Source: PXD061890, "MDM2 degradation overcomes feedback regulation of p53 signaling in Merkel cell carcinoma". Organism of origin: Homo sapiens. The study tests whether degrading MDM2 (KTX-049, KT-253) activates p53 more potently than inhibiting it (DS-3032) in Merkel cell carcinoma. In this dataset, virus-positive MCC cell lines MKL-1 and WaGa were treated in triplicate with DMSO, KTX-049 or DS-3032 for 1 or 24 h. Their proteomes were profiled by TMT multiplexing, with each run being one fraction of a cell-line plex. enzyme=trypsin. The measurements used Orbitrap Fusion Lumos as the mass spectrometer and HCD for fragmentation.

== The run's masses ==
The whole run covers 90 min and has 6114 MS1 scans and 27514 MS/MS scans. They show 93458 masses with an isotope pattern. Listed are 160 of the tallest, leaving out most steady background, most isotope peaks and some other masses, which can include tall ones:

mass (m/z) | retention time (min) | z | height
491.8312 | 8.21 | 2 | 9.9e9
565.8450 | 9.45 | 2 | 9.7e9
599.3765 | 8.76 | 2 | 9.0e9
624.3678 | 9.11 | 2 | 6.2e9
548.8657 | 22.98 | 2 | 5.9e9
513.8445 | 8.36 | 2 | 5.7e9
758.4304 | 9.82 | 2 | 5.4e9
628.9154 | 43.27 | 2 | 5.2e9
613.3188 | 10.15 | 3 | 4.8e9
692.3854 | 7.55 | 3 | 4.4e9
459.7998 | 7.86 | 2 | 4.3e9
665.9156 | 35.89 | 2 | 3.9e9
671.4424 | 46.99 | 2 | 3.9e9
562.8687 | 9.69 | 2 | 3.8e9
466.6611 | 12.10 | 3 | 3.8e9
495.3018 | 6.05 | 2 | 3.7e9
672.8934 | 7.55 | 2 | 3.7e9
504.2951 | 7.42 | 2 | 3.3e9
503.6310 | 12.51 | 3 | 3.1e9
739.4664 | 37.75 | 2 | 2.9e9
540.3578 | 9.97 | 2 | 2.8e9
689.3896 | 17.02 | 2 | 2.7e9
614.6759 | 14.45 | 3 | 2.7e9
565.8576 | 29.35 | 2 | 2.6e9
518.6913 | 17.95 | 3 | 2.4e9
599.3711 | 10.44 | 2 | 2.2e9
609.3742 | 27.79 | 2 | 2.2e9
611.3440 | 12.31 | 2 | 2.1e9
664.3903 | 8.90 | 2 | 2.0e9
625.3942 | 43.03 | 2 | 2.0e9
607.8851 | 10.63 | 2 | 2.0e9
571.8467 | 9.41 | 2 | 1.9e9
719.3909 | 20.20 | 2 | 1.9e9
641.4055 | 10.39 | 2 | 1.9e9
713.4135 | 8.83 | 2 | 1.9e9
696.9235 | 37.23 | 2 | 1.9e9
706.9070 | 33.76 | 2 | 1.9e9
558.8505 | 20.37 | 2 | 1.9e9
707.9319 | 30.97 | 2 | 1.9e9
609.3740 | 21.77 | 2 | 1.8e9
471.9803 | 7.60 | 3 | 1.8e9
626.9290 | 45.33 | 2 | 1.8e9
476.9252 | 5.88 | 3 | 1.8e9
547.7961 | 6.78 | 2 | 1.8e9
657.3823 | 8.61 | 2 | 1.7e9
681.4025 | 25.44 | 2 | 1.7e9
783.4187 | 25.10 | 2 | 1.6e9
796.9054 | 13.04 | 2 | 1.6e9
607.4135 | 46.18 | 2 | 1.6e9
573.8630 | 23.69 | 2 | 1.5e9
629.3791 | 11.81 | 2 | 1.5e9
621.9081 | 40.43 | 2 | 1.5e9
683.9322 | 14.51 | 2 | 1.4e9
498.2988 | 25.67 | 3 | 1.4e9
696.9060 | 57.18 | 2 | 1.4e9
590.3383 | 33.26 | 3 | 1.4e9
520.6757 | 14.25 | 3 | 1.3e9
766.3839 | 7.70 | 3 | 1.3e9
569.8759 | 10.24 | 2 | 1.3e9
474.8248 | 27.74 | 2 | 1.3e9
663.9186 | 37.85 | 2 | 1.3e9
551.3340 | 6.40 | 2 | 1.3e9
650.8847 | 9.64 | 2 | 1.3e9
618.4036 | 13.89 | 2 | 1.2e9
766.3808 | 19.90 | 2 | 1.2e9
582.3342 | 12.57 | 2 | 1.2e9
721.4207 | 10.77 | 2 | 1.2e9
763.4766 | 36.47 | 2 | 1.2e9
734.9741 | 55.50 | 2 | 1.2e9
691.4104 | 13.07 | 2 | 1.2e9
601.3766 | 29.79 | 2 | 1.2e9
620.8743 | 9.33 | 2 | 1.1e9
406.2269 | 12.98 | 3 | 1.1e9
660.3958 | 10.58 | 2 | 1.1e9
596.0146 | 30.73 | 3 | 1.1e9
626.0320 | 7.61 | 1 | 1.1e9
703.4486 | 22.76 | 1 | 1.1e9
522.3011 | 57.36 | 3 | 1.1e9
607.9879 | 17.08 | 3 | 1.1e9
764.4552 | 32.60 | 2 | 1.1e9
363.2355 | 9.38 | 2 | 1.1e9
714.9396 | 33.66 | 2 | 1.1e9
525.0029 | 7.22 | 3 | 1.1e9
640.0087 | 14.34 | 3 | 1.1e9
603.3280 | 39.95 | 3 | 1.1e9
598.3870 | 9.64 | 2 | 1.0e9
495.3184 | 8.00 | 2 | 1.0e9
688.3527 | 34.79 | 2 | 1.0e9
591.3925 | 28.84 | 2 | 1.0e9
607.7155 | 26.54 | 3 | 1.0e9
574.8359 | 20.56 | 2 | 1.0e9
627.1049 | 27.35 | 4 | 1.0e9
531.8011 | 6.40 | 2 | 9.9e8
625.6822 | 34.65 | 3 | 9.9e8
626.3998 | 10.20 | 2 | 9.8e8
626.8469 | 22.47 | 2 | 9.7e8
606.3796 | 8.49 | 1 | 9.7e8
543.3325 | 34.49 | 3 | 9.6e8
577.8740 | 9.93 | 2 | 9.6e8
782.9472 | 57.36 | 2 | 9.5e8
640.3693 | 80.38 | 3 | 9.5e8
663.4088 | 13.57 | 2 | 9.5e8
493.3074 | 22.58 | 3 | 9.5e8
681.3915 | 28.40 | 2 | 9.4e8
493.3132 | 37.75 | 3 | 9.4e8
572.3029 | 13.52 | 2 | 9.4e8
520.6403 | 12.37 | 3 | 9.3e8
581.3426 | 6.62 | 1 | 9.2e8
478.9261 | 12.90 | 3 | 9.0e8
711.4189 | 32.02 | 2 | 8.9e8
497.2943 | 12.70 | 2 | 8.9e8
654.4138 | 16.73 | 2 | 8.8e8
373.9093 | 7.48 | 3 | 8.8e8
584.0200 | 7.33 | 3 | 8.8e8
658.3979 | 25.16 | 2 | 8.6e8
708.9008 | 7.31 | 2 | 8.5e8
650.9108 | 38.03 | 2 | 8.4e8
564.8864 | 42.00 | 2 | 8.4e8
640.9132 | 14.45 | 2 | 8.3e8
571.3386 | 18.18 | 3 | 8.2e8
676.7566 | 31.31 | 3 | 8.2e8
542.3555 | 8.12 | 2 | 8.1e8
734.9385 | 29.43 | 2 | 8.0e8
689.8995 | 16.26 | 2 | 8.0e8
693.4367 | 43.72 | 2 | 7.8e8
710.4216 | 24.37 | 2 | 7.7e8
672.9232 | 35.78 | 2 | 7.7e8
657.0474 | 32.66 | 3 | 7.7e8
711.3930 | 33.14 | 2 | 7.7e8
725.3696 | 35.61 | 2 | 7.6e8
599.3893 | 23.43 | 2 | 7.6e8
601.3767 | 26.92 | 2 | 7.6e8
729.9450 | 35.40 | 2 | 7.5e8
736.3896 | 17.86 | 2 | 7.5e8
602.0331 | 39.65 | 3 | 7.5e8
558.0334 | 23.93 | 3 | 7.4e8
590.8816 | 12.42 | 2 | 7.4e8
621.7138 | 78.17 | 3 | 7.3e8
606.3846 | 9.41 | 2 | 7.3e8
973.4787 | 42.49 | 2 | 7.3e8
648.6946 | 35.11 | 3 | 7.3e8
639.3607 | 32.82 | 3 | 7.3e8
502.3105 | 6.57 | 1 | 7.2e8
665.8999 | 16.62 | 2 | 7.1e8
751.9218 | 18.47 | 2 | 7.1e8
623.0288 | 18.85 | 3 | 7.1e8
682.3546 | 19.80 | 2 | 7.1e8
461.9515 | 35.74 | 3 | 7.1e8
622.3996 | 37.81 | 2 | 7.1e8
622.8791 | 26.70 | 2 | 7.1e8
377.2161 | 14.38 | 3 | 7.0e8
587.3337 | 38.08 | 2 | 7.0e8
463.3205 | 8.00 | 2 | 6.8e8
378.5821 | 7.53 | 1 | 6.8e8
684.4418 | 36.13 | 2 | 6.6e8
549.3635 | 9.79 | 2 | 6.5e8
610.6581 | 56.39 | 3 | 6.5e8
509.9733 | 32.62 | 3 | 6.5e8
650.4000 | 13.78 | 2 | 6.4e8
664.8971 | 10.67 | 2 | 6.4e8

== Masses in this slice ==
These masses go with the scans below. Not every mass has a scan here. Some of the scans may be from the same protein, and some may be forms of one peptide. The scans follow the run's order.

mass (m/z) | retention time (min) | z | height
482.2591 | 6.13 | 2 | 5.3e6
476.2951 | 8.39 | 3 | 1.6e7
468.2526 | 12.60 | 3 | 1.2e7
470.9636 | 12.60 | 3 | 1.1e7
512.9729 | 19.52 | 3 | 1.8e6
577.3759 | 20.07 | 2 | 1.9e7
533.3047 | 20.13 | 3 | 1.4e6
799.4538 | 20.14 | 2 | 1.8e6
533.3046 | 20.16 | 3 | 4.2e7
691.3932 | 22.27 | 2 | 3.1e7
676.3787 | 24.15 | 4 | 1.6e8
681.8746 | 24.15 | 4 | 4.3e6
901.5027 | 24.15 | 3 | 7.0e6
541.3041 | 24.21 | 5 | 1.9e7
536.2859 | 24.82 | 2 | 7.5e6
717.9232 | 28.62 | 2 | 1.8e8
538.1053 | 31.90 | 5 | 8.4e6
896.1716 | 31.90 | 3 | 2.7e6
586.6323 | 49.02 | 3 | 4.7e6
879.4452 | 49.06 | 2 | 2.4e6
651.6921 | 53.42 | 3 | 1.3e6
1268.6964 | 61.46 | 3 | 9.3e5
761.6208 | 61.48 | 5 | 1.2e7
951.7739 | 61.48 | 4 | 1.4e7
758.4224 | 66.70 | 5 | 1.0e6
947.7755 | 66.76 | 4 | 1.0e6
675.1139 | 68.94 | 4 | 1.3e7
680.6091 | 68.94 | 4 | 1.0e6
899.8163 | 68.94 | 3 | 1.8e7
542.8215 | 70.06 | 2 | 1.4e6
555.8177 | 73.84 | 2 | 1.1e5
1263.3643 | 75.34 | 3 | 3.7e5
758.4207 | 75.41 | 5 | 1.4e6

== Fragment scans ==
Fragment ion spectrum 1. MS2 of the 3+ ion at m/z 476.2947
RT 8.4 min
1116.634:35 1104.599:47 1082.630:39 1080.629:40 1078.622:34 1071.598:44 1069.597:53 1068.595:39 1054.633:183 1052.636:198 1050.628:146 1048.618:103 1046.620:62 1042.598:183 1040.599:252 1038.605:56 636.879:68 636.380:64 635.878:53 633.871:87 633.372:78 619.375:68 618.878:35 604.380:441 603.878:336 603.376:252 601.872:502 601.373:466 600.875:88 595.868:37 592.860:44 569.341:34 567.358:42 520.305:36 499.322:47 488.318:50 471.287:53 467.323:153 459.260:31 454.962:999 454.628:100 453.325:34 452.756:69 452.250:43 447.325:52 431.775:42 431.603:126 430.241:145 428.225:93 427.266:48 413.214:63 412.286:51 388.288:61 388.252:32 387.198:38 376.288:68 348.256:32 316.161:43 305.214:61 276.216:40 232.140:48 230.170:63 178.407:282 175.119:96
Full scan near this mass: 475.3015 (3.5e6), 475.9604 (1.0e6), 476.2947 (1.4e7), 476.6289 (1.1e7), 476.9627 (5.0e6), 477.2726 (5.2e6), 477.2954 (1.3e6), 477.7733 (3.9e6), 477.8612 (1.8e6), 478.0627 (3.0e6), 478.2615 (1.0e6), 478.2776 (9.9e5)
Peak assignments: [(175.119, "y(1)+"), (232.140, "y(2)+"), (305.214, "whole tag"), (316.161, "y(3)-NH3+"), (413.214, "y(4)-NH3+"), (430.241, "y(4)+"), (431.775, "y(5)++"), (452.250, "b(1)+"), (454.962, "parent-CH4SO+++"), (488.318, "y(6)++"), (499.322, "b(3)++")]
Proposed sequence: (+304.21)-M(+15.99)LK(+304.21)PTGR
ID confidence: probable
Other candidates: none close

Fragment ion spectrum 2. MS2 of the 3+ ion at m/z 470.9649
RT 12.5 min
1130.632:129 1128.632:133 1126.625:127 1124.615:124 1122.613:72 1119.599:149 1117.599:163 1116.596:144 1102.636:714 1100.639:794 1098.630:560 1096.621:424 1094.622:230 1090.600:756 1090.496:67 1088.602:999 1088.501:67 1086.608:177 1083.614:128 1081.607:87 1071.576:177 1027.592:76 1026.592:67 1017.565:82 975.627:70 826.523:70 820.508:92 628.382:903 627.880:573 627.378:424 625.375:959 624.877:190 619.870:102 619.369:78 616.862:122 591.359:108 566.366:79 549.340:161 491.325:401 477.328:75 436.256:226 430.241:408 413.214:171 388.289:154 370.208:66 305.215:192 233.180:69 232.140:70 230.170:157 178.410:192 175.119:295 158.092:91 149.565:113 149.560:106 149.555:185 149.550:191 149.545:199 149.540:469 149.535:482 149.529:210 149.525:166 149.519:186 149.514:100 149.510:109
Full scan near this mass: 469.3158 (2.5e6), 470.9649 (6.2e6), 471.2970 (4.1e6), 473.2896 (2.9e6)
Compared with scan 1, the neutral mass is about 15.99 Da lighter. The peaks in common include that scan's y(1)+, y(2)+ and y(4)+. Moved by the same mass, divided by the ion's charge: that scan's b(1)+ to 436.256, b(3)++ to 491.325.
Peak assignments: [(158.092, "y(1)-NH3+"), (175.119, "y(1)+"), (232.140, "y(2)+"), (305.215, "whole tag"), (413.214, "y(4)-NH3+"), (430.241, "y(4)+"), (436.256, "b(1)+"), (491.325, "b(3)++"), (549.340, "b(2)+"), (975.627, "y(6)+")]
Proposed sequence: (+304.21)-MLK(+304.21)PTGR
ID confidence: probable
Other candidates: none close

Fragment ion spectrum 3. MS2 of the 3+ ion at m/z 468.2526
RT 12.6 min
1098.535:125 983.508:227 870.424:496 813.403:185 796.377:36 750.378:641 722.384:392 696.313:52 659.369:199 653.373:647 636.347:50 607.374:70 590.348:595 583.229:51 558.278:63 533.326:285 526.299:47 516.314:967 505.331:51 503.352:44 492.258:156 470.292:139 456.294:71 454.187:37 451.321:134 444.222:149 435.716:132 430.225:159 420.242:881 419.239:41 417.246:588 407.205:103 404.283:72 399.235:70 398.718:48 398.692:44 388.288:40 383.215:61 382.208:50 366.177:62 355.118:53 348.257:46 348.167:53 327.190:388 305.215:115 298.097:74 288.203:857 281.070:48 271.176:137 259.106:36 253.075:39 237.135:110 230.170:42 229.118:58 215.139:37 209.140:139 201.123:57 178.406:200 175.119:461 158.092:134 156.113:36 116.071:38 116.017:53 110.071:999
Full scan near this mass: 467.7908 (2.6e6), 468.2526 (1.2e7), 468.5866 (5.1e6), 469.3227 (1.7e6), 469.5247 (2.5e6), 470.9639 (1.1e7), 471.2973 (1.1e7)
Peak assignments: [(110.071, "imm H"), (158.092, "y(1)-NH3+"), (175.119, "y(1)+"), (201.123, "int VE-CO"), (209.140, "int HV-CO"), (229.118, "int VE"), (237.135, "int HV"), (271.176, "y(2)-NH3+"), (288.203, "y(2)+"), (298.097, "int C(+57.02)H"), (305.215, "whole tag"), (327.190, "y(5)++"), (348.167, "int HVE-H2O"), (355.118, "int GC(+57.02)H"), (366.177, "int HVE"), (398.692, "y(6)-NH3++"), (399.235, "y(3)-H2O+"), (407.205, "y(6)++"), (417.246, "y(3)+"), (420.242, "b(1)+"), (435.716, "y(7)++"), (444.222, "b(5)++"), (454.187, "int GC(+57.02)HV"), (492.258, "y(8)++"), (505.331, "a(2)+"), (516.314, "y(4)+"), (533.326, "b(2)+"), (558.278, "b(7)++"), (590.348, "b(3)+"), (636.347, "y(5)-NH3+"), (653.373, "y(5)+"), (722.384, "a(4)+"), (750.378, "b(4)+"), (796.377, "y(6)-NH3+"), (813.403, "y(6)+"), (870.424, "y(7)+"), (983.508, "y(8)+")]
Proposed sequence: (+304.21)-DLGC(+57.02)HVELR
ID confidence: confident
Other candidates: none close

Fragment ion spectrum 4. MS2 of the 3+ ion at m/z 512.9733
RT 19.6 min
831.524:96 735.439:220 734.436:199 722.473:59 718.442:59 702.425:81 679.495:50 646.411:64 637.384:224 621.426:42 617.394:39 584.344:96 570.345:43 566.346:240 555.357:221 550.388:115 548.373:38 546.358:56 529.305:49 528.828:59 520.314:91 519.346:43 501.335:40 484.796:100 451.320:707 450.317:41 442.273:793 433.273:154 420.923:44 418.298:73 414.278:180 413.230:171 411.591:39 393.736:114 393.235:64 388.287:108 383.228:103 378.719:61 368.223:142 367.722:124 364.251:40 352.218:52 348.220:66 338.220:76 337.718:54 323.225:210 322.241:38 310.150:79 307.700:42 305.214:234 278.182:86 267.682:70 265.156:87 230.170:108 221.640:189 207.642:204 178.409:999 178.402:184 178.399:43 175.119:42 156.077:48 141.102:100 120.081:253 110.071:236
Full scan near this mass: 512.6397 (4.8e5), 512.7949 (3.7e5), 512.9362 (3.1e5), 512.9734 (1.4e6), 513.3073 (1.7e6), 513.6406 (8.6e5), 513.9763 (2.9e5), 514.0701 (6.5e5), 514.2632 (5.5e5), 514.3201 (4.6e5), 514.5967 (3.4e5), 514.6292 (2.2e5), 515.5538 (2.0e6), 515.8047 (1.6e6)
Peak assignments: [(110.071, "imm H"), (120.081, "imm F"), (221.640, "b(1)++"), (278.182, "b(2)++"), (305.214, "whole tag"), (367.722, "y(4)++"), (393.235, "b(4)-H2O++"), (414.278, "a(1)+"), (442.273, "b(1)+"), (451.320, "y(1)+"), (555.357, "b(2)+"), (566.346, "y(2)+"), (637.384, "y(3)+"), (702.425, "b(3)+"), (734.436, "y(4)+")]
Proposed sequence: (+304.21)-HLFTPADK(+304.21)
ID confidence: confident
Other candidates: none close

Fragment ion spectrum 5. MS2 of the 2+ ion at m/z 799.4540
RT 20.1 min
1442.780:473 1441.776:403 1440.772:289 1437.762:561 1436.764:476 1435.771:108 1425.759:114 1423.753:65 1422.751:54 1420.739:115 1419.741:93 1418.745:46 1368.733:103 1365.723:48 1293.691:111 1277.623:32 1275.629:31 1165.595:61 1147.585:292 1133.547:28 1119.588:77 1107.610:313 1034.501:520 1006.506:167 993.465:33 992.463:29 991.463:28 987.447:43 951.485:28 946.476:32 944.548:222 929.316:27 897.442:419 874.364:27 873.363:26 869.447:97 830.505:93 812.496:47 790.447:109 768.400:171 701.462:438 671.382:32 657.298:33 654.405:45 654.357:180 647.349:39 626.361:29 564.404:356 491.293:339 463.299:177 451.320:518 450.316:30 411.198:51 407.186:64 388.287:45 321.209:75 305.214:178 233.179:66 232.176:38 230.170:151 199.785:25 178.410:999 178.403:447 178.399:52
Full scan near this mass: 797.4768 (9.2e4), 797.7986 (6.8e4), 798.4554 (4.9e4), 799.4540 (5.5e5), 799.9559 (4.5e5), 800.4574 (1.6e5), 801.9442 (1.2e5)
Peak assignments: [(305.214, "whole tag"), (451.320, "y(1)+"), (463.299, "a(1)+"), (491.293, "b(1)+"), (564.404, "y(2)+"), (626.361, "a(2)+"), (654.357, "b(2)+"), (701.462, "y(3)+"), (768.400, "b(3)+"), (790.447, "parent-H2O++"), (812.496, "y(4)-H2O+"), (830.505, "y(4)+"), (869.447, "a(4)+"), (897.442, "b(4)+"), (944.548, "y(5)+"), (1006.506, "a(5)+"), (1034.501, "b(5)+"), (1107.610, "y(6)+"), (1119.588, "a(6)+"), (1147.585, "b(6)+")]
Proposed sequence: (+304.21)-WYNEHLK(+304.21)
ID confidence: confident
Other candidates: none close

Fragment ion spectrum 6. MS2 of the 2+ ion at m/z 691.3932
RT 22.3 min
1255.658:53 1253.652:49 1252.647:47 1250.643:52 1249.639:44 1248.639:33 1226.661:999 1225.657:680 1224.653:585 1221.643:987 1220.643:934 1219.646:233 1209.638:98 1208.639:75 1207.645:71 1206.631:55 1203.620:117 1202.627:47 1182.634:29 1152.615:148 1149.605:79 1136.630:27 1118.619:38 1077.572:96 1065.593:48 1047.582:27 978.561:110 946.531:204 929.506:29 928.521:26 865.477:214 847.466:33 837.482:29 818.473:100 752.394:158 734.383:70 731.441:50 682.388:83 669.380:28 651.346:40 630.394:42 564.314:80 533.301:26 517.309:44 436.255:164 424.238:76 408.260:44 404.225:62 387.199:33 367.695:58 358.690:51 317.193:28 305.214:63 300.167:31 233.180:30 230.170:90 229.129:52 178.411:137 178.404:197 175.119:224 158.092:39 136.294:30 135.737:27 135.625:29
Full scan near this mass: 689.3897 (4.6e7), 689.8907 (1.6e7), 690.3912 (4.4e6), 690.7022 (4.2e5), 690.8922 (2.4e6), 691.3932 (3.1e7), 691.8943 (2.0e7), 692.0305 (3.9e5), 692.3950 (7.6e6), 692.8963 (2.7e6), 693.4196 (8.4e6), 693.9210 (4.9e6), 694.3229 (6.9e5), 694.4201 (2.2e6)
Peak assignments: [(158.092, "y(1)-NH3+"), (175.119, "y(1)+"), (229.129, "y(2)-NH3+"), (300.167, "y(3)-NH3+"), (305.214, "whole tag"), (317.193, "y(3)+"), (387.199, "y(4)-NH3+"), (404.225, "y(4)+"), (408.260, "a(1)+"), (436.255, "b(1)+"), (517.309, "y(5)+"), (564.314, "b(2)+"), (630.394, "y(6)+"), (651.346, "b(3)+"), (682.388, "parent-H2O++"), (731.441, "y(7)+"), (734.383, "b(4)-H2O+"), (752.394, "b(4)+"), (818.473, "y(8)+"), (837.482, "a(5)+"), (847.466, "b(5)-H2O+"), (865.477, "b(5)+"), (928.521, "y(9)-H2O+"), (929.506, "y(9)-NH3+"), (946.531, "y(9)+"), (978.561, "b(6)+"), (1047.582, "b(7)-H2O+"), (1065.593, "b(7)+"), (1118.619, "b(8)-H2O+"), (1136.630, "b(8)+")]
Proposed sequence: (+304.21)-MQSTLISAAR
ID confidence: confident
Other candidates: none close

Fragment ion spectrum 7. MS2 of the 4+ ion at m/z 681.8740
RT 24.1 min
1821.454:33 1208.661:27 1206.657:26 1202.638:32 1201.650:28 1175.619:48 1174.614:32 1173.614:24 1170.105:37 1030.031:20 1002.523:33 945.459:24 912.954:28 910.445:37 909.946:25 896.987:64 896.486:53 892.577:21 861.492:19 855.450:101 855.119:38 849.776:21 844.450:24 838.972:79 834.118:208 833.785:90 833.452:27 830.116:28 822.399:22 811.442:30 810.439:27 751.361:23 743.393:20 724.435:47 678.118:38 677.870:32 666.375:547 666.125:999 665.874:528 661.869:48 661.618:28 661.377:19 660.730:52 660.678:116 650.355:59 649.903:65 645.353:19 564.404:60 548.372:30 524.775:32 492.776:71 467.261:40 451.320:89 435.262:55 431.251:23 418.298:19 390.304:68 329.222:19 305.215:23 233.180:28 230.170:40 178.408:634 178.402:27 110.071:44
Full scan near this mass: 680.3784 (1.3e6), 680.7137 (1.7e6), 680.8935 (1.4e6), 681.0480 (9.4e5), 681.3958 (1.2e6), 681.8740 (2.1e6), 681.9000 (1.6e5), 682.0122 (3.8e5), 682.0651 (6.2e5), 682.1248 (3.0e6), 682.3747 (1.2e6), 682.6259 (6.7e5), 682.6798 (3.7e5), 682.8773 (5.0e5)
Peak assignments: nothing assigned
Proposed sequence: unassigned

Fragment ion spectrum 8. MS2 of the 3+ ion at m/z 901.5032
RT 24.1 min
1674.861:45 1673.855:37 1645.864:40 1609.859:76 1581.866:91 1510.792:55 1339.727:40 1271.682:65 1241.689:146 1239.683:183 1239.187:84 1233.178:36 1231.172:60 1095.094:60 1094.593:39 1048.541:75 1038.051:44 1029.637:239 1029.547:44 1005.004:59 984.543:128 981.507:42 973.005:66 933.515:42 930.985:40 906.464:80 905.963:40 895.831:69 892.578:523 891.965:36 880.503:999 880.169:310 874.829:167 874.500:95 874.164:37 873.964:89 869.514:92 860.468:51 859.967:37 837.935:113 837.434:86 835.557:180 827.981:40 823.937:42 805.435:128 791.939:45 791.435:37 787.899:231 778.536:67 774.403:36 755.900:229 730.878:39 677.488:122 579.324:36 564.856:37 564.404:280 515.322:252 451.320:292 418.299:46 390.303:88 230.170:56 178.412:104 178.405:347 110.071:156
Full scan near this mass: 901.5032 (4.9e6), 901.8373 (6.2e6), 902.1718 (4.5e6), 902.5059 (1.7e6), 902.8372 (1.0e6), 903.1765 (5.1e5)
Peak assignments: [(110.071, "imm H"), (390.303, "a(1)+"), (418.299, "b(1)+"), (451.320, "y(1)+"), (515.322, "y(7)++"), (564.404, "y(2)+"), (564.856, "y(8)++"), (677.488, "y(3)+"), (730.878, "b(11)++"), (778.536, "y(4)+"), (787.899, "b(12)++"), (827.981, "y(14)++"), (835.557, "y(5)+"), (837.434, "b(13)++"), (837.935, "b(13)++ 13C"), (869.514, "b(5)-CH4SO+"), (880.169, "parent-CH4SO+++"), (892.578, "y(6)+"), (895.831, "parent-NH3+++"), (905.963, "b(14)++"), (906.464, "b(14)++ 13C"), (933.515, "b(5)+"), (984.543, "b(6)-CH4SO+"), (1005.004, "b(17)-NH3++"), (1029.637, "y(7)+"), (1048.541, "b(6)+"), (1339.727, "b(10)-CH4SO+"), (1510.792, "b(12)-CH4SO+"), (1609.859, "b(13)-CH4SO+"), (1645.864, "a(13)+"), (1673.855, "b(13)+"), (1674.861, "b(13)+ 13C")]
Proposed sequence: (+304.21)-IM(+15.99)RPDDANVAGNVHGGTILK(+304.21)
ID confidence: confident
Other candidates: none close

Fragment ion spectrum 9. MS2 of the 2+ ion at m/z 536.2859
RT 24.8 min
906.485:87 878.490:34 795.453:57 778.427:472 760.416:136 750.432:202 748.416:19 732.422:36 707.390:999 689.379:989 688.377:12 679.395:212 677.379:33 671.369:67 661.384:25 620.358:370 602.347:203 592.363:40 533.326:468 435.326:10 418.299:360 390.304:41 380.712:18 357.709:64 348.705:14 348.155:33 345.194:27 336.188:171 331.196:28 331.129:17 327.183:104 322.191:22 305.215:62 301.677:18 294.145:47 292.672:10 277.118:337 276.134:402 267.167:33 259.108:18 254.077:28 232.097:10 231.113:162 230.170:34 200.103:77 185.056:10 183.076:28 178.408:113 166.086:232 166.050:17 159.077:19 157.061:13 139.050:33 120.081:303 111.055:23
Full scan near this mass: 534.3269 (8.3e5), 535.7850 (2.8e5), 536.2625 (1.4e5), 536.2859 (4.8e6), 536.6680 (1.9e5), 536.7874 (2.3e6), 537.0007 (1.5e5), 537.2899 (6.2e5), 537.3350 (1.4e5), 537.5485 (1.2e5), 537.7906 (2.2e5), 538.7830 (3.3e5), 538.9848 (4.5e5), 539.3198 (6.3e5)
Peak assignments: [(120.081, "imm F"), (159.077, "int SA"), (166.086, "y(1)+"), (200.103, "int AQ"), (276.134, "y(2)-H2O+"), (277.118, "y(2)-NH3+"), (294.145, "y(2)+"), (305.215, "whole tag"), (348.155, "y(3)-NH3+"), (390.304, "a(1)+"), (418.299, "b(1)+"), (533.326, "b(2)+"), (592.363, "a(3)+"), (602.347, "b(3)-H2O+"), (620.358, "b(3)+"), (679.395, "a(4)+"), (689.379, "b(4)-H2O+"), (707.390, "b(4)+"), (750.432, "a(5)+"), (760.416, "b(5)-H2O+"), (778.427, "b(5)+"), (878.490, "a(6)+"), (906.485, "b(6)+")]
Proposed sequence: (+304.21)-LDSSAQF
ID confidence: confident
Other candidates: none close

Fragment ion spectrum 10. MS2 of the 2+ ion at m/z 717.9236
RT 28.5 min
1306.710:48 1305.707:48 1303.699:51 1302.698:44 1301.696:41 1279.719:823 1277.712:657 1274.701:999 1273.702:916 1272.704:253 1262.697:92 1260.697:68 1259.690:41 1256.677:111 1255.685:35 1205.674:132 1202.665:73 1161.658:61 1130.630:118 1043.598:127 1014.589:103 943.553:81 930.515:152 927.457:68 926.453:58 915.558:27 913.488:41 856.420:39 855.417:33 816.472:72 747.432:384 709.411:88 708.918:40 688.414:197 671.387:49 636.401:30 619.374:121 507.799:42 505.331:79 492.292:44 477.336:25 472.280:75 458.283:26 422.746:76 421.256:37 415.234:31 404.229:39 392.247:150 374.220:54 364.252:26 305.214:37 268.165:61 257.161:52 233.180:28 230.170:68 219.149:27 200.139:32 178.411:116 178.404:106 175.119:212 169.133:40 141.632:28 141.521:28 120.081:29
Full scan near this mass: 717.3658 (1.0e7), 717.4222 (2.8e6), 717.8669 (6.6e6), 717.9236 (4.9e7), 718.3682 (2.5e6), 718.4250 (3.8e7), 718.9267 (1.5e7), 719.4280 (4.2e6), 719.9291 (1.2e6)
Peak assignments: [(120.081, "imm F"), (175.119, "y(1)+"), (257.161, "y(2)-NH3+"), (268.165, "int PVA"), (305.214, "whole tag"), (364.252, "a(1)+"), (392.247, "b(1)+"), (404.229, "y(3)-NH3+"), (415.234, "int PVAF"), (421.256, "y(3)+"), (477.336, "a(2)+"), (492.292, "y(4)+"), (505.331, "b(2)+"), (619.374, "b(3)+"), (671.387, "y(6)-NH3+"), (688.414, "y(6)+"), (708.918, "parent-H2O++"), (709.411, "parent-NH3++"), (747.432, "b(4)+"), (816.472, "y(7)+"), (913.488, "y(8)-NH3+"), (915.558, "a(6)+"), (930.515, "y(8)+"), (943.553, "b(6)+"), (1014.589, "b(7)+"), (1043.598, "y(9)+"), (1161.658, "b(8)+")]
Proposed sequence: (+304.21)-SINQPVAFVR
ID confidence: confident
Other candidates: none close

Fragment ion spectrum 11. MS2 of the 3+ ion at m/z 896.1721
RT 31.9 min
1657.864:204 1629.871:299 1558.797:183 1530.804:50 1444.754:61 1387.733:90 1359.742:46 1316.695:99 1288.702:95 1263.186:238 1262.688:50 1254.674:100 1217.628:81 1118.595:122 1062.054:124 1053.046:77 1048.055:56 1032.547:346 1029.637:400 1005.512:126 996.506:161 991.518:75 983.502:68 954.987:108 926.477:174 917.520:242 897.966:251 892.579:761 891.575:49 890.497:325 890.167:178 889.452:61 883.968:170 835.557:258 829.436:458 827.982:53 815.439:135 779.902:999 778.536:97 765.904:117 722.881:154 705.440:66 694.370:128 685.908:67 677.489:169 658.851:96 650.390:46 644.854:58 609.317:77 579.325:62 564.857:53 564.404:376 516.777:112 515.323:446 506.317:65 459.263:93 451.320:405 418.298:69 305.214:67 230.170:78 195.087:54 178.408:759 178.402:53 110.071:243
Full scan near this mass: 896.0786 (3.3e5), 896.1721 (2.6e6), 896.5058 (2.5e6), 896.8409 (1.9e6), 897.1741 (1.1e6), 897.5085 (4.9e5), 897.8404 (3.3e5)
Against scan 8, this peptide measures about 15.99 Da lighter. Shared peaks include that scan's y(3)+, y(4)+, y(5)+, y(6)+, y(7)+, y(7)++, y(8)++ and y(14)++. Shifted by that mass, divided by the ion's charge: scan 8's b(5)+ to 917.520, b(6)+ to 1032.547, b(11)++ to 722.881, b(12)++ to 779.902, b(13)+ to 1657.864.
Peak assignments: [(110.071, "imm H"), (195.087, "int HG"), (305.214, "whole tag"), (418.298, "b(1)+"), (451.320, "y(1)+"), (459.263, "b(5)++"), (506.317, "y(7)-H2O++"), (515.323, "y(7)++"), (516.777, "b(6)++"), (564.404, "y(2)+"), (564.857, "y(8)++"), (609.317, "b(8)++"), (650.390, "y(10)++"), (658.851, "b(9)++"), (677.489, "y(3)+"), (685.908, "y(11)++"), (694.370, "b(10)++"), (705.440, "b(3)+"), (722.881, "b(11)++"), (778.536, "y(4)+"), (779.902, "b(12)++"), (827.982, "y(14)++"), (829.436, "b(13)++"), (835.557, "y(5)+"), (889.452, "b(14)-NH3++"), (890.167, "parent-H2O+++"), (890.497, "parent-NH3+++"), (892.579, "y(6)+"), (897.966, "b(14)++"), (917.520, "b(5)+"), (926.477, "b(15)++"), (954.987, "b(16)++"), (996.506, "b(17)-H2O++"), (1005.512, "b(17)++"), (1029.637, "y(7)+"), (1032.547, "b(6)+"), (1053.046, "b(18)-H2O++"), (1062.054, "b(18)++"), (1118.595, "b(19)++"), (1217.628, "b(8)+"), (1288.702, "a(9)+"), (1316.695, "b(9)+"), (1359.742, "a(10)+"), (1387.733, "b(10)+"), (1444.754, "b(11)+"), (1530.804, "a(12)+"), (1558.797, "b(12)+"), (1629.871, "a(13)+"), (1657.864, "b(13)+")]
Proposed sequence: (+304.21)-IMRPDDANVAGNVHGGTILK(+304.21)
ID confidence: confident
Other candidates: none close

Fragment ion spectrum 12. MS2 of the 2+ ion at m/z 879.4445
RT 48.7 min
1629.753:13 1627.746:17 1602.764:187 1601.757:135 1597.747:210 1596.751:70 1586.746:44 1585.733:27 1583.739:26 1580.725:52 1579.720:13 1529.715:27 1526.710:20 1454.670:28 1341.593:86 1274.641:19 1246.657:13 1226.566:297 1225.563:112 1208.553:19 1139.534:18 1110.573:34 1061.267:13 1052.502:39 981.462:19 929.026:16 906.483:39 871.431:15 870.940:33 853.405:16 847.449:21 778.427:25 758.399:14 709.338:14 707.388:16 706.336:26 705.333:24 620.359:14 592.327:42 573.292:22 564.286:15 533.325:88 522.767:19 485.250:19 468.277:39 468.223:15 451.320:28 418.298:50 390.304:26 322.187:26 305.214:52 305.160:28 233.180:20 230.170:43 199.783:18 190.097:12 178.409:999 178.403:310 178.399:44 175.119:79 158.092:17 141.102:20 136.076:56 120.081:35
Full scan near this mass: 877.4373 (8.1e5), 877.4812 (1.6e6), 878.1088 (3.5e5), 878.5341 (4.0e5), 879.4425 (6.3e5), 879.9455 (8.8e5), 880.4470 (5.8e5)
Relative to scan 9, the neutral mass is about 686.32 Da heavier. The peaks in common include that scan's b(1)+, b(2)+, b(3)+, b(4)+, b(5)+ and b(6)+.
Peak assignments: [(120.081, "imm F"), (136.076, "imm Y"), (158.092, "y(1)-NH3+"), (175.119, "y(1)+"), (305.160, "y(2)-NH3+"), (305.214, "whole tag"), (322.187, "y(2)+"), (390.304, "a(1)+"), (418.298, "b(1)+"), (468.223, "y(3)-NH3+"), (485.250, "y(3)+"), (533.325, "b(2)+"), (620.359, "b(3)+"), (705.333, "y(5)+"), (707.388, "b(4)+"), (778.427, "b(5)+"), (906.483, "b(6)+"), (1110.573, "b(8)+"), (1225.563, "y(10)+")]
Proposed sequence: (+304.21)-LDSSAQFGYYFR
ID confidence: confident
Other candidates: none close

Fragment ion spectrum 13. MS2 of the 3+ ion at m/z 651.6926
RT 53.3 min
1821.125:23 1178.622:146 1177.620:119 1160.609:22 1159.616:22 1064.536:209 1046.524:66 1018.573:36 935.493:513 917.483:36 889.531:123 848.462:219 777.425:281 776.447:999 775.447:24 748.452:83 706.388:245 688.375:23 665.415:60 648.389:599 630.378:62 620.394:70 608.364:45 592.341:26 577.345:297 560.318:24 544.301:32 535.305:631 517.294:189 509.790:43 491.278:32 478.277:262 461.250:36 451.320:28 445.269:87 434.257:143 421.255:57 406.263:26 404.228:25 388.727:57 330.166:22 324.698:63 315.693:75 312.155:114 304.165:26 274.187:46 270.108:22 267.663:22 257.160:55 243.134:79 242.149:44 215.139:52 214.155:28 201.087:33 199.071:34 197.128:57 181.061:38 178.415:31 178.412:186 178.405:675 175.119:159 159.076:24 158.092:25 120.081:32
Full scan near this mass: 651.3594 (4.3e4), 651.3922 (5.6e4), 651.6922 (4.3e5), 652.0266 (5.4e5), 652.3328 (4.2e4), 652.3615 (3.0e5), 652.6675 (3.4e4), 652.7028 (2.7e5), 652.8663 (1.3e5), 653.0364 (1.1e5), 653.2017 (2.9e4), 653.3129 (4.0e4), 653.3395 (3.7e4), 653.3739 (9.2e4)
Peak assignments: [(120.081, "imm F"), (158.092, "y(1)-NH3+"), (159.076, "int SA"), (175.119, "y(1)+"), (197.128, "int TL-H2O"), (201.087, "int AE"), (214.155, "int LQ-CO"), (215.139, "int TL"), (242.149, "int LQ"), (243.134, "int LE"), (257.160, "y(2)-NH3+"), (274.187, "y(2)+"), (304.165, "int VGF"), (312.155, "int LES-H2O"), (330.166, "int LES"), (404.228, "y(3)-NH3+"), (406.263, "a(1)+"), (421.255, "y(3)+"), (434.257, "b(1)+"), (461.250, "y(4)-NH3+"), (478.277, "y(4)+"), (517.294, "b(2)-H2O+"), (535.305, "b(2)+"), (560.318, "y(5)-NH3+"), (577.345, "y(5)+"), (620.394, "a(3)+"), (630.378, "b(3)-H2O+"), (648.389, "b(3)+"), (688.375, "y(6)-H2O+"), (706.388, "y(6)+"), (748.452, "a(4)+"), (776.447, "b(4)+"), (777.425, "y(7)+"), (848.462, "y(8)+"), (889.531, "b(5)+"), (917.483, "y(9)-H2O+"), (935.493, "y(9)+"), (1018.573, "b(6)+"), (1046.524, "y(10)-H2O+"), (1064.536, "y(10)+"), (1159.616, "b(8)-NH3+"), (1160.609, "b(8)-NH3+ 13C"), (1177.620, "y(11)+"), (1178.622, "y(11)+ 13C")]
Proposed sequence: (+304.21)-ETLQLESAAEVGFVR
ID confidence: confident
Other candidates: none close

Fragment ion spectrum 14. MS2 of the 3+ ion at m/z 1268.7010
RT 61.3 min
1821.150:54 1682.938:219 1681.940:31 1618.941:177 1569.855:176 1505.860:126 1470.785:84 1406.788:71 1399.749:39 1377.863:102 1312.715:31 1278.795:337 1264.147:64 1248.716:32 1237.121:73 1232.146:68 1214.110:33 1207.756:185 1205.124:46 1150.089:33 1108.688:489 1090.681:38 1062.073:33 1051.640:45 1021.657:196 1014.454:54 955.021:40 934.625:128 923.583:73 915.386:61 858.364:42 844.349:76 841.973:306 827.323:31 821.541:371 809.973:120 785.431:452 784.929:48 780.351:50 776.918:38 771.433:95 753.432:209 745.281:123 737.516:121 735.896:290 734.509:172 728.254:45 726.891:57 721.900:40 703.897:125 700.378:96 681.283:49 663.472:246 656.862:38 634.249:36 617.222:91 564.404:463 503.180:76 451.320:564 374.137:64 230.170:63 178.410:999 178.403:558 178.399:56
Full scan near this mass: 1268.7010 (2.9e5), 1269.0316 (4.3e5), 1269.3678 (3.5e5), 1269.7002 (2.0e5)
Peak assignments: [(374.137, "int PEM(+15.99)"), (451.320, "y(1)+"), (503.180, "int PEM(+15.99)E"), (564.404, "y(2)+"), (617.222, "int PEM(+15.99)EN"), (656.862, "b(6)++"), (663.472, "y(3)+"), (700.378, "b(7)++"), (726.891, "b(8)-H2O++"), (734.509, "y(4)+"), (735.896, "b(8)++"), (737.516, "b(1)+"), (745.281, "int PEM(+15.99)ENQ"), (776.918, "b(9)-NH3++"), (785.431, "b(9)++"), (821.541, "y(5)+"), (841.973, "b(10)++"), (923.583, "b(3)+"), (934.625, "y(6)+"), (955.021, "b(12)++"), (1021.657, "y(7)+"), (1051.640, "b(4)+"), (1090.681, "y(8)-H2O+"), (1108.688, "y(8)+"), (1150.089, "b(15)++"), (1207.756, "y(9)+"), (1214.110, "b(16)++"), (1248.716, "b(6)-CH4SO+"), (1278.795, "y(10)+"), (1312.715, "b(6)+"), (1377.863, "y(11)+"), (1399.749, "b(7)+"), (1406.788, "b(8)-CH4SO+"), (1470.785, "b(8)+"), (1505.860, "b(9)-CH4SO+"), (1569.855, "b(9)+"), (1618.941, "b(10)-CH4SO+"), (1682.938, "b(10)+")]
Proposed sequence: (+304.21)-K(+304.21)GEQM(+15.99)NSAVLPEM(+15.99)ENQVAVSSLSAVIK(+304.21)
ID confidence: confident
Other candidates: none close

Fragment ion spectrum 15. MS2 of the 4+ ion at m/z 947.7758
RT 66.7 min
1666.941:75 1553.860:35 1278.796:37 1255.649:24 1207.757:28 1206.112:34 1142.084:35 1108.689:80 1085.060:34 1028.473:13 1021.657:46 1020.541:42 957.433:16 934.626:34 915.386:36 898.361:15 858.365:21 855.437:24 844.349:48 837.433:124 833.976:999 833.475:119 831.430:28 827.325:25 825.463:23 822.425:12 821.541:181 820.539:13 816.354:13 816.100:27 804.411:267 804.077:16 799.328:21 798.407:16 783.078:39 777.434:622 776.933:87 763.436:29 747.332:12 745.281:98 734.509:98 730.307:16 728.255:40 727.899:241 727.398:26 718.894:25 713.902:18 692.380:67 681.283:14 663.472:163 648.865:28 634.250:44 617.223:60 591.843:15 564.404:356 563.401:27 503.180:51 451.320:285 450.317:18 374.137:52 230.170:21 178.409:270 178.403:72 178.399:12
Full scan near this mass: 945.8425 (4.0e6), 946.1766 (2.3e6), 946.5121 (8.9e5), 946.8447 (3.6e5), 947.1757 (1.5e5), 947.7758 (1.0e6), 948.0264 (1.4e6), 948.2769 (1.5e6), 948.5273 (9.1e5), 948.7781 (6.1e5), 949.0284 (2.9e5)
Compared with scan 14, the neutral mass is about 16.01 Da lighter. Shared peaks include scan 14's y(3)+, y(4)+, y(5)+, y(6)+, y(7)+, y(8)+, y(9)+ and y(10)+. Moved by the same mass, divided by the ion's charge: that scan's b(6)++ to 648.865, b(7)++ to 692.380, b(8)++ to 727.899, b(9)+ to 1553.860, b(9)++ to 777.434.
Peak assignments: [(374.137, "int PEM(+15.99)"), (451.320, "y(1)+"), (503.180, "int PEM(+15.99)E"), (564.404, "y(2)+"), (591.843, "b(5)++"), (617.223, "int PEM(+15.99)EN"), (648.865, "b(6)++"), (663.472, "y(3)+"), (692.380, "b(7)++"), (718.894, "b(8)-H2O++"), (727.899, "b(8)++"), (734.509, "y(4)+"), (745.281, "int PEM(+15.99)ENQ"), (777.434, "b(9)++"), (821.541, "y(5)+"), (825.463, "b(10)-NH3++"), (833.976, "b(10)++"), (934.626, "y(6)+"), (1020.541, "b(13)++"), (1021.657, "y(7)+"), (1085.060, "b(14)++"), (1108.689, "y(8)+"), (1142.084, "b(15)++"), (1206.112, "b(16)++"), (1207.757, "y(9)+"), (1255.649, "b(17)++"), (1278.796, "y(10)+"), (1553.860, "b(9)+"), (1666.941, "b(10)+")]
Proposed sequence: (+304.21)-K(+304.21)GEQMNSAVLPEM(+15.99)ENQVAVSSLSAVIK(+304.21)
ID confidence: confident
Other candidates: none close

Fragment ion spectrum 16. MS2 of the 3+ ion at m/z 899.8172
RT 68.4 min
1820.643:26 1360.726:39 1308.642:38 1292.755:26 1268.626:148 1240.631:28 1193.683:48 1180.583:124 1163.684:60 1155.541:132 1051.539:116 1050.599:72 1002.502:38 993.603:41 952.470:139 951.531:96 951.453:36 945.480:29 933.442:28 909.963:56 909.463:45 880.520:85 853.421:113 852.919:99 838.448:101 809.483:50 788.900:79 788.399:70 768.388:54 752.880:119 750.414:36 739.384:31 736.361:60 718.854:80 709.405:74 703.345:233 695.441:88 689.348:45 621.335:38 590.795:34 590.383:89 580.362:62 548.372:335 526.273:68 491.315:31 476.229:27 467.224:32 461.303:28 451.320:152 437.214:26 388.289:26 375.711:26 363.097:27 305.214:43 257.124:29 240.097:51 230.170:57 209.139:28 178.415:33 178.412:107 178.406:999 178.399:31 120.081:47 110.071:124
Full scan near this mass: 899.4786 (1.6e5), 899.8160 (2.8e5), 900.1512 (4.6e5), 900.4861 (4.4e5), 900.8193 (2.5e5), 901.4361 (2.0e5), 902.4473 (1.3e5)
Peak assignments: [(110.071, "imm H"), (120.081, "imm F"), (305.214, "whole tag"), (437.214, "int HVAE"), (451.320, "y(1)+"), (461.303, "b(2)+"), (548.372, "y(2)+"), (621.335, "b(3)+"), (695.441, "y(3)+"), (703.345, "b(10)++"), (736.361, "b(4)+"), (752.880, "b(11)++"), (788.399, "b(12)++"), (788.900, "b(12)++ 13C"), (809.483, "y(4)+"), (852.919, "b(13)++"), (853.421, "b(13)++ 13C"), (880.520, "y(5)+"), (909.463, "b(14)++"), (909.963, "b(14)++ 13C"), (933.442, "b(6)-H2O+"), (951.453, "b(6)+"), (993.603, "y(6)+"), (1155.541, "b(8)+"), (1193.683, "y(8)+"), (1240.631, "a(9)+"), (1268.626, "b(9)+"), (1292.755, "y(9)+")]
Proposed sequence: (+304.21)-GVC(+57.02)DQSFGIHVAELANFPK(+304.21)
ID confidence: confident
Other candidates: none close

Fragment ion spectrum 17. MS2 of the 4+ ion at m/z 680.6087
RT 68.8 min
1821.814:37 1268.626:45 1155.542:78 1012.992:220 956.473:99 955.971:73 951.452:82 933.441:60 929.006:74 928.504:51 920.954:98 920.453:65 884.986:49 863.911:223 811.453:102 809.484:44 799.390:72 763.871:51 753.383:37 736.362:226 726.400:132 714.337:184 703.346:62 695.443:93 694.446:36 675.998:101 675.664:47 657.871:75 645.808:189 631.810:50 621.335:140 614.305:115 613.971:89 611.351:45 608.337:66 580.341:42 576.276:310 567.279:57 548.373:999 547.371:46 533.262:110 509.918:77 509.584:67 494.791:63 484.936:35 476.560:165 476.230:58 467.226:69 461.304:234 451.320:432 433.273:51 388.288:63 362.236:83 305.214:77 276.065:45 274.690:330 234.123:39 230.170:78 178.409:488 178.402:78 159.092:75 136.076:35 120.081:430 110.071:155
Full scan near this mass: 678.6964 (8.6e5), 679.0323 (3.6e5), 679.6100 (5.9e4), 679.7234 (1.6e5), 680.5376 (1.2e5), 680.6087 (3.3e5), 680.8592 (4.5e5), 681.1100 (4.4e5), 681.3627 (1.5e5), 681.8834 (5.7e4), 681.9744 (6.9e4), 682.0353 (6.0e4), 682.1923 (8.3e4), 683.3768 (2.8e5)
Against scan 16, the neutral mass is about 21.98 Da heavier. The peaks in common include scan 16's b(6)+, b(8)+, b(9)+, b(10)++, y(1)+, y(2)+, y(3)+ and y(4)+. Moved by the same mass, divided by the ion's charge: scan 16's b(13)++ to 863.911, b(14)++ to 920.453.
Peak assignments: [(110.071, "imm H"), (120.081, "imm F"), (274.690, "y(2)++"), (276.065, "int C(+57.02)D"), (305.214, "whole tag"), (362.236, "b(1)+"), (451.320, "y(1)+"), (461.304, "b(2)+"), (548.373, "y(2)+"), (608.337, "y(8)++"), (621.335, "b(3)+"), (657.871, "y(9)++"), (695.443, "y(3)+"), (703.346, "b(10)++"), (726.400, "y(10)++"), (736.362, "b(4)+"), (809.484, "y(4)+"), (811.453, "y(12)++"), (863.911, "b(13)++"), (884.986, "y(13)++"), (920.453, "b(14)++"), (920.954, "b(14)++ 13C"), (928.504, "y(14)++"), (929.006, "y(14)++ 13C"), (933.441, "b(6)-H2O+"), (951.452, "b(6)+"), (955.971, "b(15)++"), (956.473, "b(15)++ 13C"), (1012.992, "b(16)++"), (1155.542, "b(8)+"), (1268.626, "b(9)+")]
Proposed sequence: (+304.21)-GVC(+57.02)DQSFGIHVAELANFPK(+304.21) with a sodium ion in place of a proton (+21.982 Da); the site is not settled
ID confidence: probable
Other candidates: none close

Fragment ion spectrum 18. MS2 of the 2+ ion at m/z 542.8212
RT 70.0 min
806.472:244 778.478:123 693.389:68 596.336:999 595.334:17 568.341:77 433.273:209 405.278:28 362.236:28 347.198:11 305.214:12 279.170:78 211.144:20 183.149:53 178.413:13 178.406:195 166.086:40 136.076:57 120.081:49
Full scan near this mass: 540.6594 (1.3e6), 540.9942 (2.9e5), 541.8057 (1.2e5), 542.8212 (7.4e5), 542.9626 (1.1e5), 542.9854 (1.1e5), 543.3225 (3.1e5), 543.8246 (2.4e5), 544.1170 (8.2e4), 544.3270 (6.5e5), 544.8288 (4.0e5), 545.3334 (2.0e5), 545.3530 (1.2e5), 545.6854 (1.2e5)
Peak assignments: [(120.081, "imm F"), (136.076, "imm Y"), (166.086, "y(1)+"), (183.149, "int PI-CO"), (211.144, "int PI"), (279.170, "y(2)+"), (305.214, "whole tag"), (362.236, "b(1)+"), (405.278, "a(2)+"), (433.273, "b(2)+"), (568.341, "a(3)+"), (596.336, "b(3)+"), (693.389, "b(4)+"), (778.478, "a(5)+"), (806.472, "b(5)+")]
Proposed sequence: (+304.21)-GAYPIIF
ID confidence: confident
Other candidates: none close

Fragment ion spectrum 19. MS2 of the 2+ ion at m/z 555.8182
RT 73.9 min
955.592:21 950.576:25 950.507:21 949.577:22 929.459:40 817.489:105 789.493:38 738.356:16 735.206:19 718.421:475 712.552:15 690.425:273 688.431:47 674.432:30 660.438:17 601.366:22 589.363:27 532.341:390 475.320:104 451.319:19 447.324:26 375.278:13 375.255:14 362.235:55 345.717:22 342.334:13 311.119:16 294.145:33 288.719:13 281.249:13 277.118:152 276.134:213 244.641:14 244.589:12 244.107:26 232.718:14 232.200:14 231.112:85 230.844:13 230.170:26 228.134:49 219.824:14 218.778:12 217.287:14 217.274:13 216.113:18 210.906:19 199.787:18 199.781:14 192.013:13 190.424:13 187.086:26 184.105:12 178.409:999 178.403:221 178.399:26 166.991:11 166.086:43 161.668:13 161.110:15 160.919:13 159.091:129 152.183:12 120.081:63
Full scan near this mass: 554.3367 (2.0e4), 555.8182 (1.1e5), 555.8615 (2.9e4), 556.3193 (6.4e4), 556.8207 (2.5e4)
Peak assignments: [(120.081, "imm F"), (159.091, "imm W"), (166.086, "y(1)+"), (276.134, "y(2)-H2O+"), (277.118, "y(2)-NH3+"), (294.145, "y(2)+"), (362.235, "b(1)+"), (447.324, "a(2)+"), (475.320, "b(2)+"), (532.341, "b(3)+"), (690.425, "a(4)+"), (718.421, "b(4)+"), (789.493, "a(5)+"), (817.489, "b(5)+")]
Proposed sequence: (+304.21)-GLGWVQF
ID confidence: confident
Other candidates: none close

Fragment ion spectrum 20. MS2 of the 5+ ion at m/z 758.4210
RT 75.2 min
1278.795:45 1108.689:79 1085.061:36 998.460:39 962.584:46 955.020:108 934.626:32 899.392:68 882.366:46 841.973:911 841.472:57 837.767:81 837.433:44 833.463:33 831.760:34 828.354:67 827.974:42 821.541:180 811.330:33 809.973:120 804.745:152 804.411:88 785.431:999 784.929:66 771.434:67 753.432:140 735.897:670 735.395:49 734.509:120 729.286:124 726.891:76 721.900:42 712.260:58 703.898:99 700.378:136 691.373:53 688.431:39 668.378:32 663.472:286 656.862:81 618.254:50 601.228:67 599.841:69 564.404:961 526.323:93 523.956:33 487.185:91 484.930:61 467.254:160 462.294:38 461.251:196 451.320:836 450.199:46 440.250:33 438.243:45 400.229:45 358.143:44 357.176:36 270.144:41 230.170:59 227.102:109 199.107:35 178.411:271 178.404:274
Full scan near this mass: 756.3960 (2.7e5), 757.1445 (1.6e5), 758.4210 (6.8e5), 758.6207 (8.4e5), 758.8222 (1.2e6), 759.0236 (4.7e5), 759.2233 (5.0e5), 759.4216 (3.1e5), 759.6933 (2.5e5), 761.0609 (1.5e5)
Same neutral mass as scan 15, in a different charge state, but 9 min later. A modification may sit on another residue here, which would move the fragments between the two sites. Shared peaks include scan 15's y(1)+, y(2)+, y(3)+, y(4)+, y(5)+, y(6)+, y(8)+ and y(10)+.
Peak assignments: [(199.107, "int PE-CO"), (227.102, "int PE"), (358.143, "int PEM"), (451.320, "y(1)+"), (462.294, "b(3)++"), (487.185, "int PEME"), (526.323, "b(4)++"), (564.404, "y(2)+"), (599.841, "b(5)++"), (601.228, "int PEMEN"), (656.862, "b(6)++"), (663.472, "y(3)+"), (691.373, "b(7)-H2O++"), (700.378, "b(7)++"), (726.891, "b(8)-H2O++"), (729.286, "int PEMENQ"), (734.509, "y(4)+"), (735.897, "b(8)++"), (785.431, "b(9)++"), (821.541, "y(5)+"), (833.463, "b(10)-NH3++"), (841.973, "b(10)++"), (934.626, "y(6)+"), (955.020, "b(12)++"), (1085.061, "b(14)++"), (1108.689, "y(8)+"), (1278.795, "y(10)+")]
Proposed sequence: (+304.21)-K(+304.21)GEQM(+15.99)NSAVLPEMENQVAVSSLSAVIK(+304.21)
ID confidence: confident
Other candidates: none close

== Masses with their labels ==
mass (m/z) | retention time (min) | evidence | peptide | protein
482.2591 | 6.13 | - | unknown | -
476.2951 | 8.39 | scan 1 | (+304.21)-M(+15.99)LK(+304.21)PTGR | DIS3
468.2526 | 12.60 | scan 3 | (+304.21)-DLGC(+57.02)HVELR | ARMC6
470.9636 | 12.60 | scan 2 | (+304.21)-MLK(+304.21)PTGR | DIS3
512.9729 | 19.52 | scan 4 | (+304.21)-HLFTPADK(+304.21) | DIS3
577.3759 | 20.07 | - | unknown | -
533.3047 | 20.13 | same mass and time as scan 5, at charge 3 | (+304.21)-WYNEHLK(+304.21) | DIS3
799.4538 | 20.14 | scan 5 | (+304.21)-WYNEHLK(+304.21) | DIS3
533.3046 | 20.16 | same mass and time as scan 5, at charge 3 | (+304.21)-WYNEHLK(+304.21) | DIS3
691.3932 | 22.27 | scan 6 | (+304.21)-MQSTLISAAR | MSH2
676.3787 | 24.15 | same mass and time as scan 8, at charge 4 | (+304.21)-IM(+15.99)RPDDANVAGNVHGGTILK(+304.21) | ACOT7
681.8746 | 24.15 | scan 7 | unknown | -
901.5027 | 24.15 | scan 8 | (+304.21)-IM(+15.99)RPDDANVAGNVHGGTILK(+304.21) | ACOT7
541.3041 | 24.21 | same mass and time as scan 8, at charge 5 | (+304.21)-IM(+15.99)RPDDANVAGNVHGGTILK(+304.21) | ACOT7
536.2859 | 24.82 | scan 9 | (+304.21)-LDSSAQF | MSH2
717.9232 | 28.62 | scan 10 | (+304.21)-SINQPVAFVR | SLIRP
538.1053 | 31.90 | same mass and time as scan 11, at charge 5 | (+304.21)-IMRPDDANVAGNVHGGTILK(+304.21) | ACOT7
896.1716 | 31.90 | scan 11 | (+304.21)-IMRPDDANVAGNVHGGTILK(+304.21) | ACOT7
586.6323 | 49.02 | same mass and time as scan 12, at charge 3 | (+304.21)-LDSSAQFGYYFR | MSH2
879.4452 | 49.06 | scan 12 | (+304.21)-LDSSAQFGYYFR | MSH2
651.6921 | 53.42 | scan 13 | (+304.21)-ETLQLESAAEVGFVR | MSH2
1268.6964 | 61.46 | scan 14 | (+304.21)-K(+304.21)GEQM(+15.99)NSAVLPEM(+15.99)ENQVAVSSLSAVIK(+304.21) | MSH2
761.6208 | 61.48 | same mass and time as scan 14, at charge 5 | (+304.21)-K(+304.21)GEQM(+15.99)NSAVLPEM(+15.99)ENQVAVSSLSAVIK(+304.21) | MSH2
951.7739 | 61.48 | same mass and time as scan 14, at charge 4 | (+304.21)-K(+304.21)GEQM(+15.99)NSAVLPEM(+15.99)ENQVAVSSLSAVIK(+304.21) | MSH2
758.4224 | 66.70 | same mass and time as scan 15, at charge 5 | (+304.21)-K(+304.21)GEQMNSAVLPEM(+15.99)ENQVAVSSLSAVIK(+304.21) | MSH2
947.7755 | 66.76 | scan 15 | (+304.21)-K(+304.21)GEQMNSAVLPEM(+15.99)ENQVAVSSLSAVIK(+304.21) | MSH2
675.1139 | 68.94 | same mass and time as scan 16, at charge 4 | (+304.21)-GVC(+57.02)DQSFGIHVAELANFPK(+304.21) | MSH2
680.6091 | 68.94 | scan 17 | (+304.21)-GVC(+57.02)DQSFGIHVAELANFPK(+304.21) plus a sodium ion in place of a proton (+21.982 Da), site not determined | MSH2
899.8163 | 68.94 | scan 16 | (+304.21)-GVC(+57.02)DQSFGIHVAELANFPK(+304.21) | MSH2
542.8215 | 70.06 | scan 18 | (+304.21)-GAYPIIF | ARMC6
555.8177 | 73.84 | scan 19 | (+304.21)-GLGWVQF | SLIRP
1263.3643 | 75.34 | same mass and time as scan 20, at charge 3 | (+304.21)-K(+304.21)GEQM(+15.99)NSAVLPEMENQVAVSSLSAVIK(+304.21) | MSH2
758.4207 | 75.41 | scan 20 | (+304.21)-K(+304.21)GEQM(+15.99)NSAVLPEMENQVAVSSLSAVIK(+304.21) | MSH2

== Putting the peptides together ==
- Scans 1, 2, 4 and 5: 3 peptides of Exosome complex exonuclease RRP44 (DIS3, Q9Y2L1). These scans cover residues 155-161, 338-344 and 371-378 of its 958 residues.
- Scans 3 and 18: 2 peptides of Armadillo repeat-containing protein 6 (ARMC6, Q6NXE6). These scans cover residues 135-141 and 481-489 of its 501 residues.
- Scans 6, 9, 12, 13, 14, 15, 16, 17 and 20: 6 peptides of DNA mismatch repair protein Msh2 (MSH2, P43246). These scans cover residues 7-21, 249-275, 492-501, 513-524 and 820-838 of its 934 residues.
- Scans 10 and 19: 2 peptides of SRA stem-loop-interacting RNA-binding protein, mitochondrial (SLIRP, Q9GZT3). These scans cover residues 15-24 and 61-67 of its 109 residues.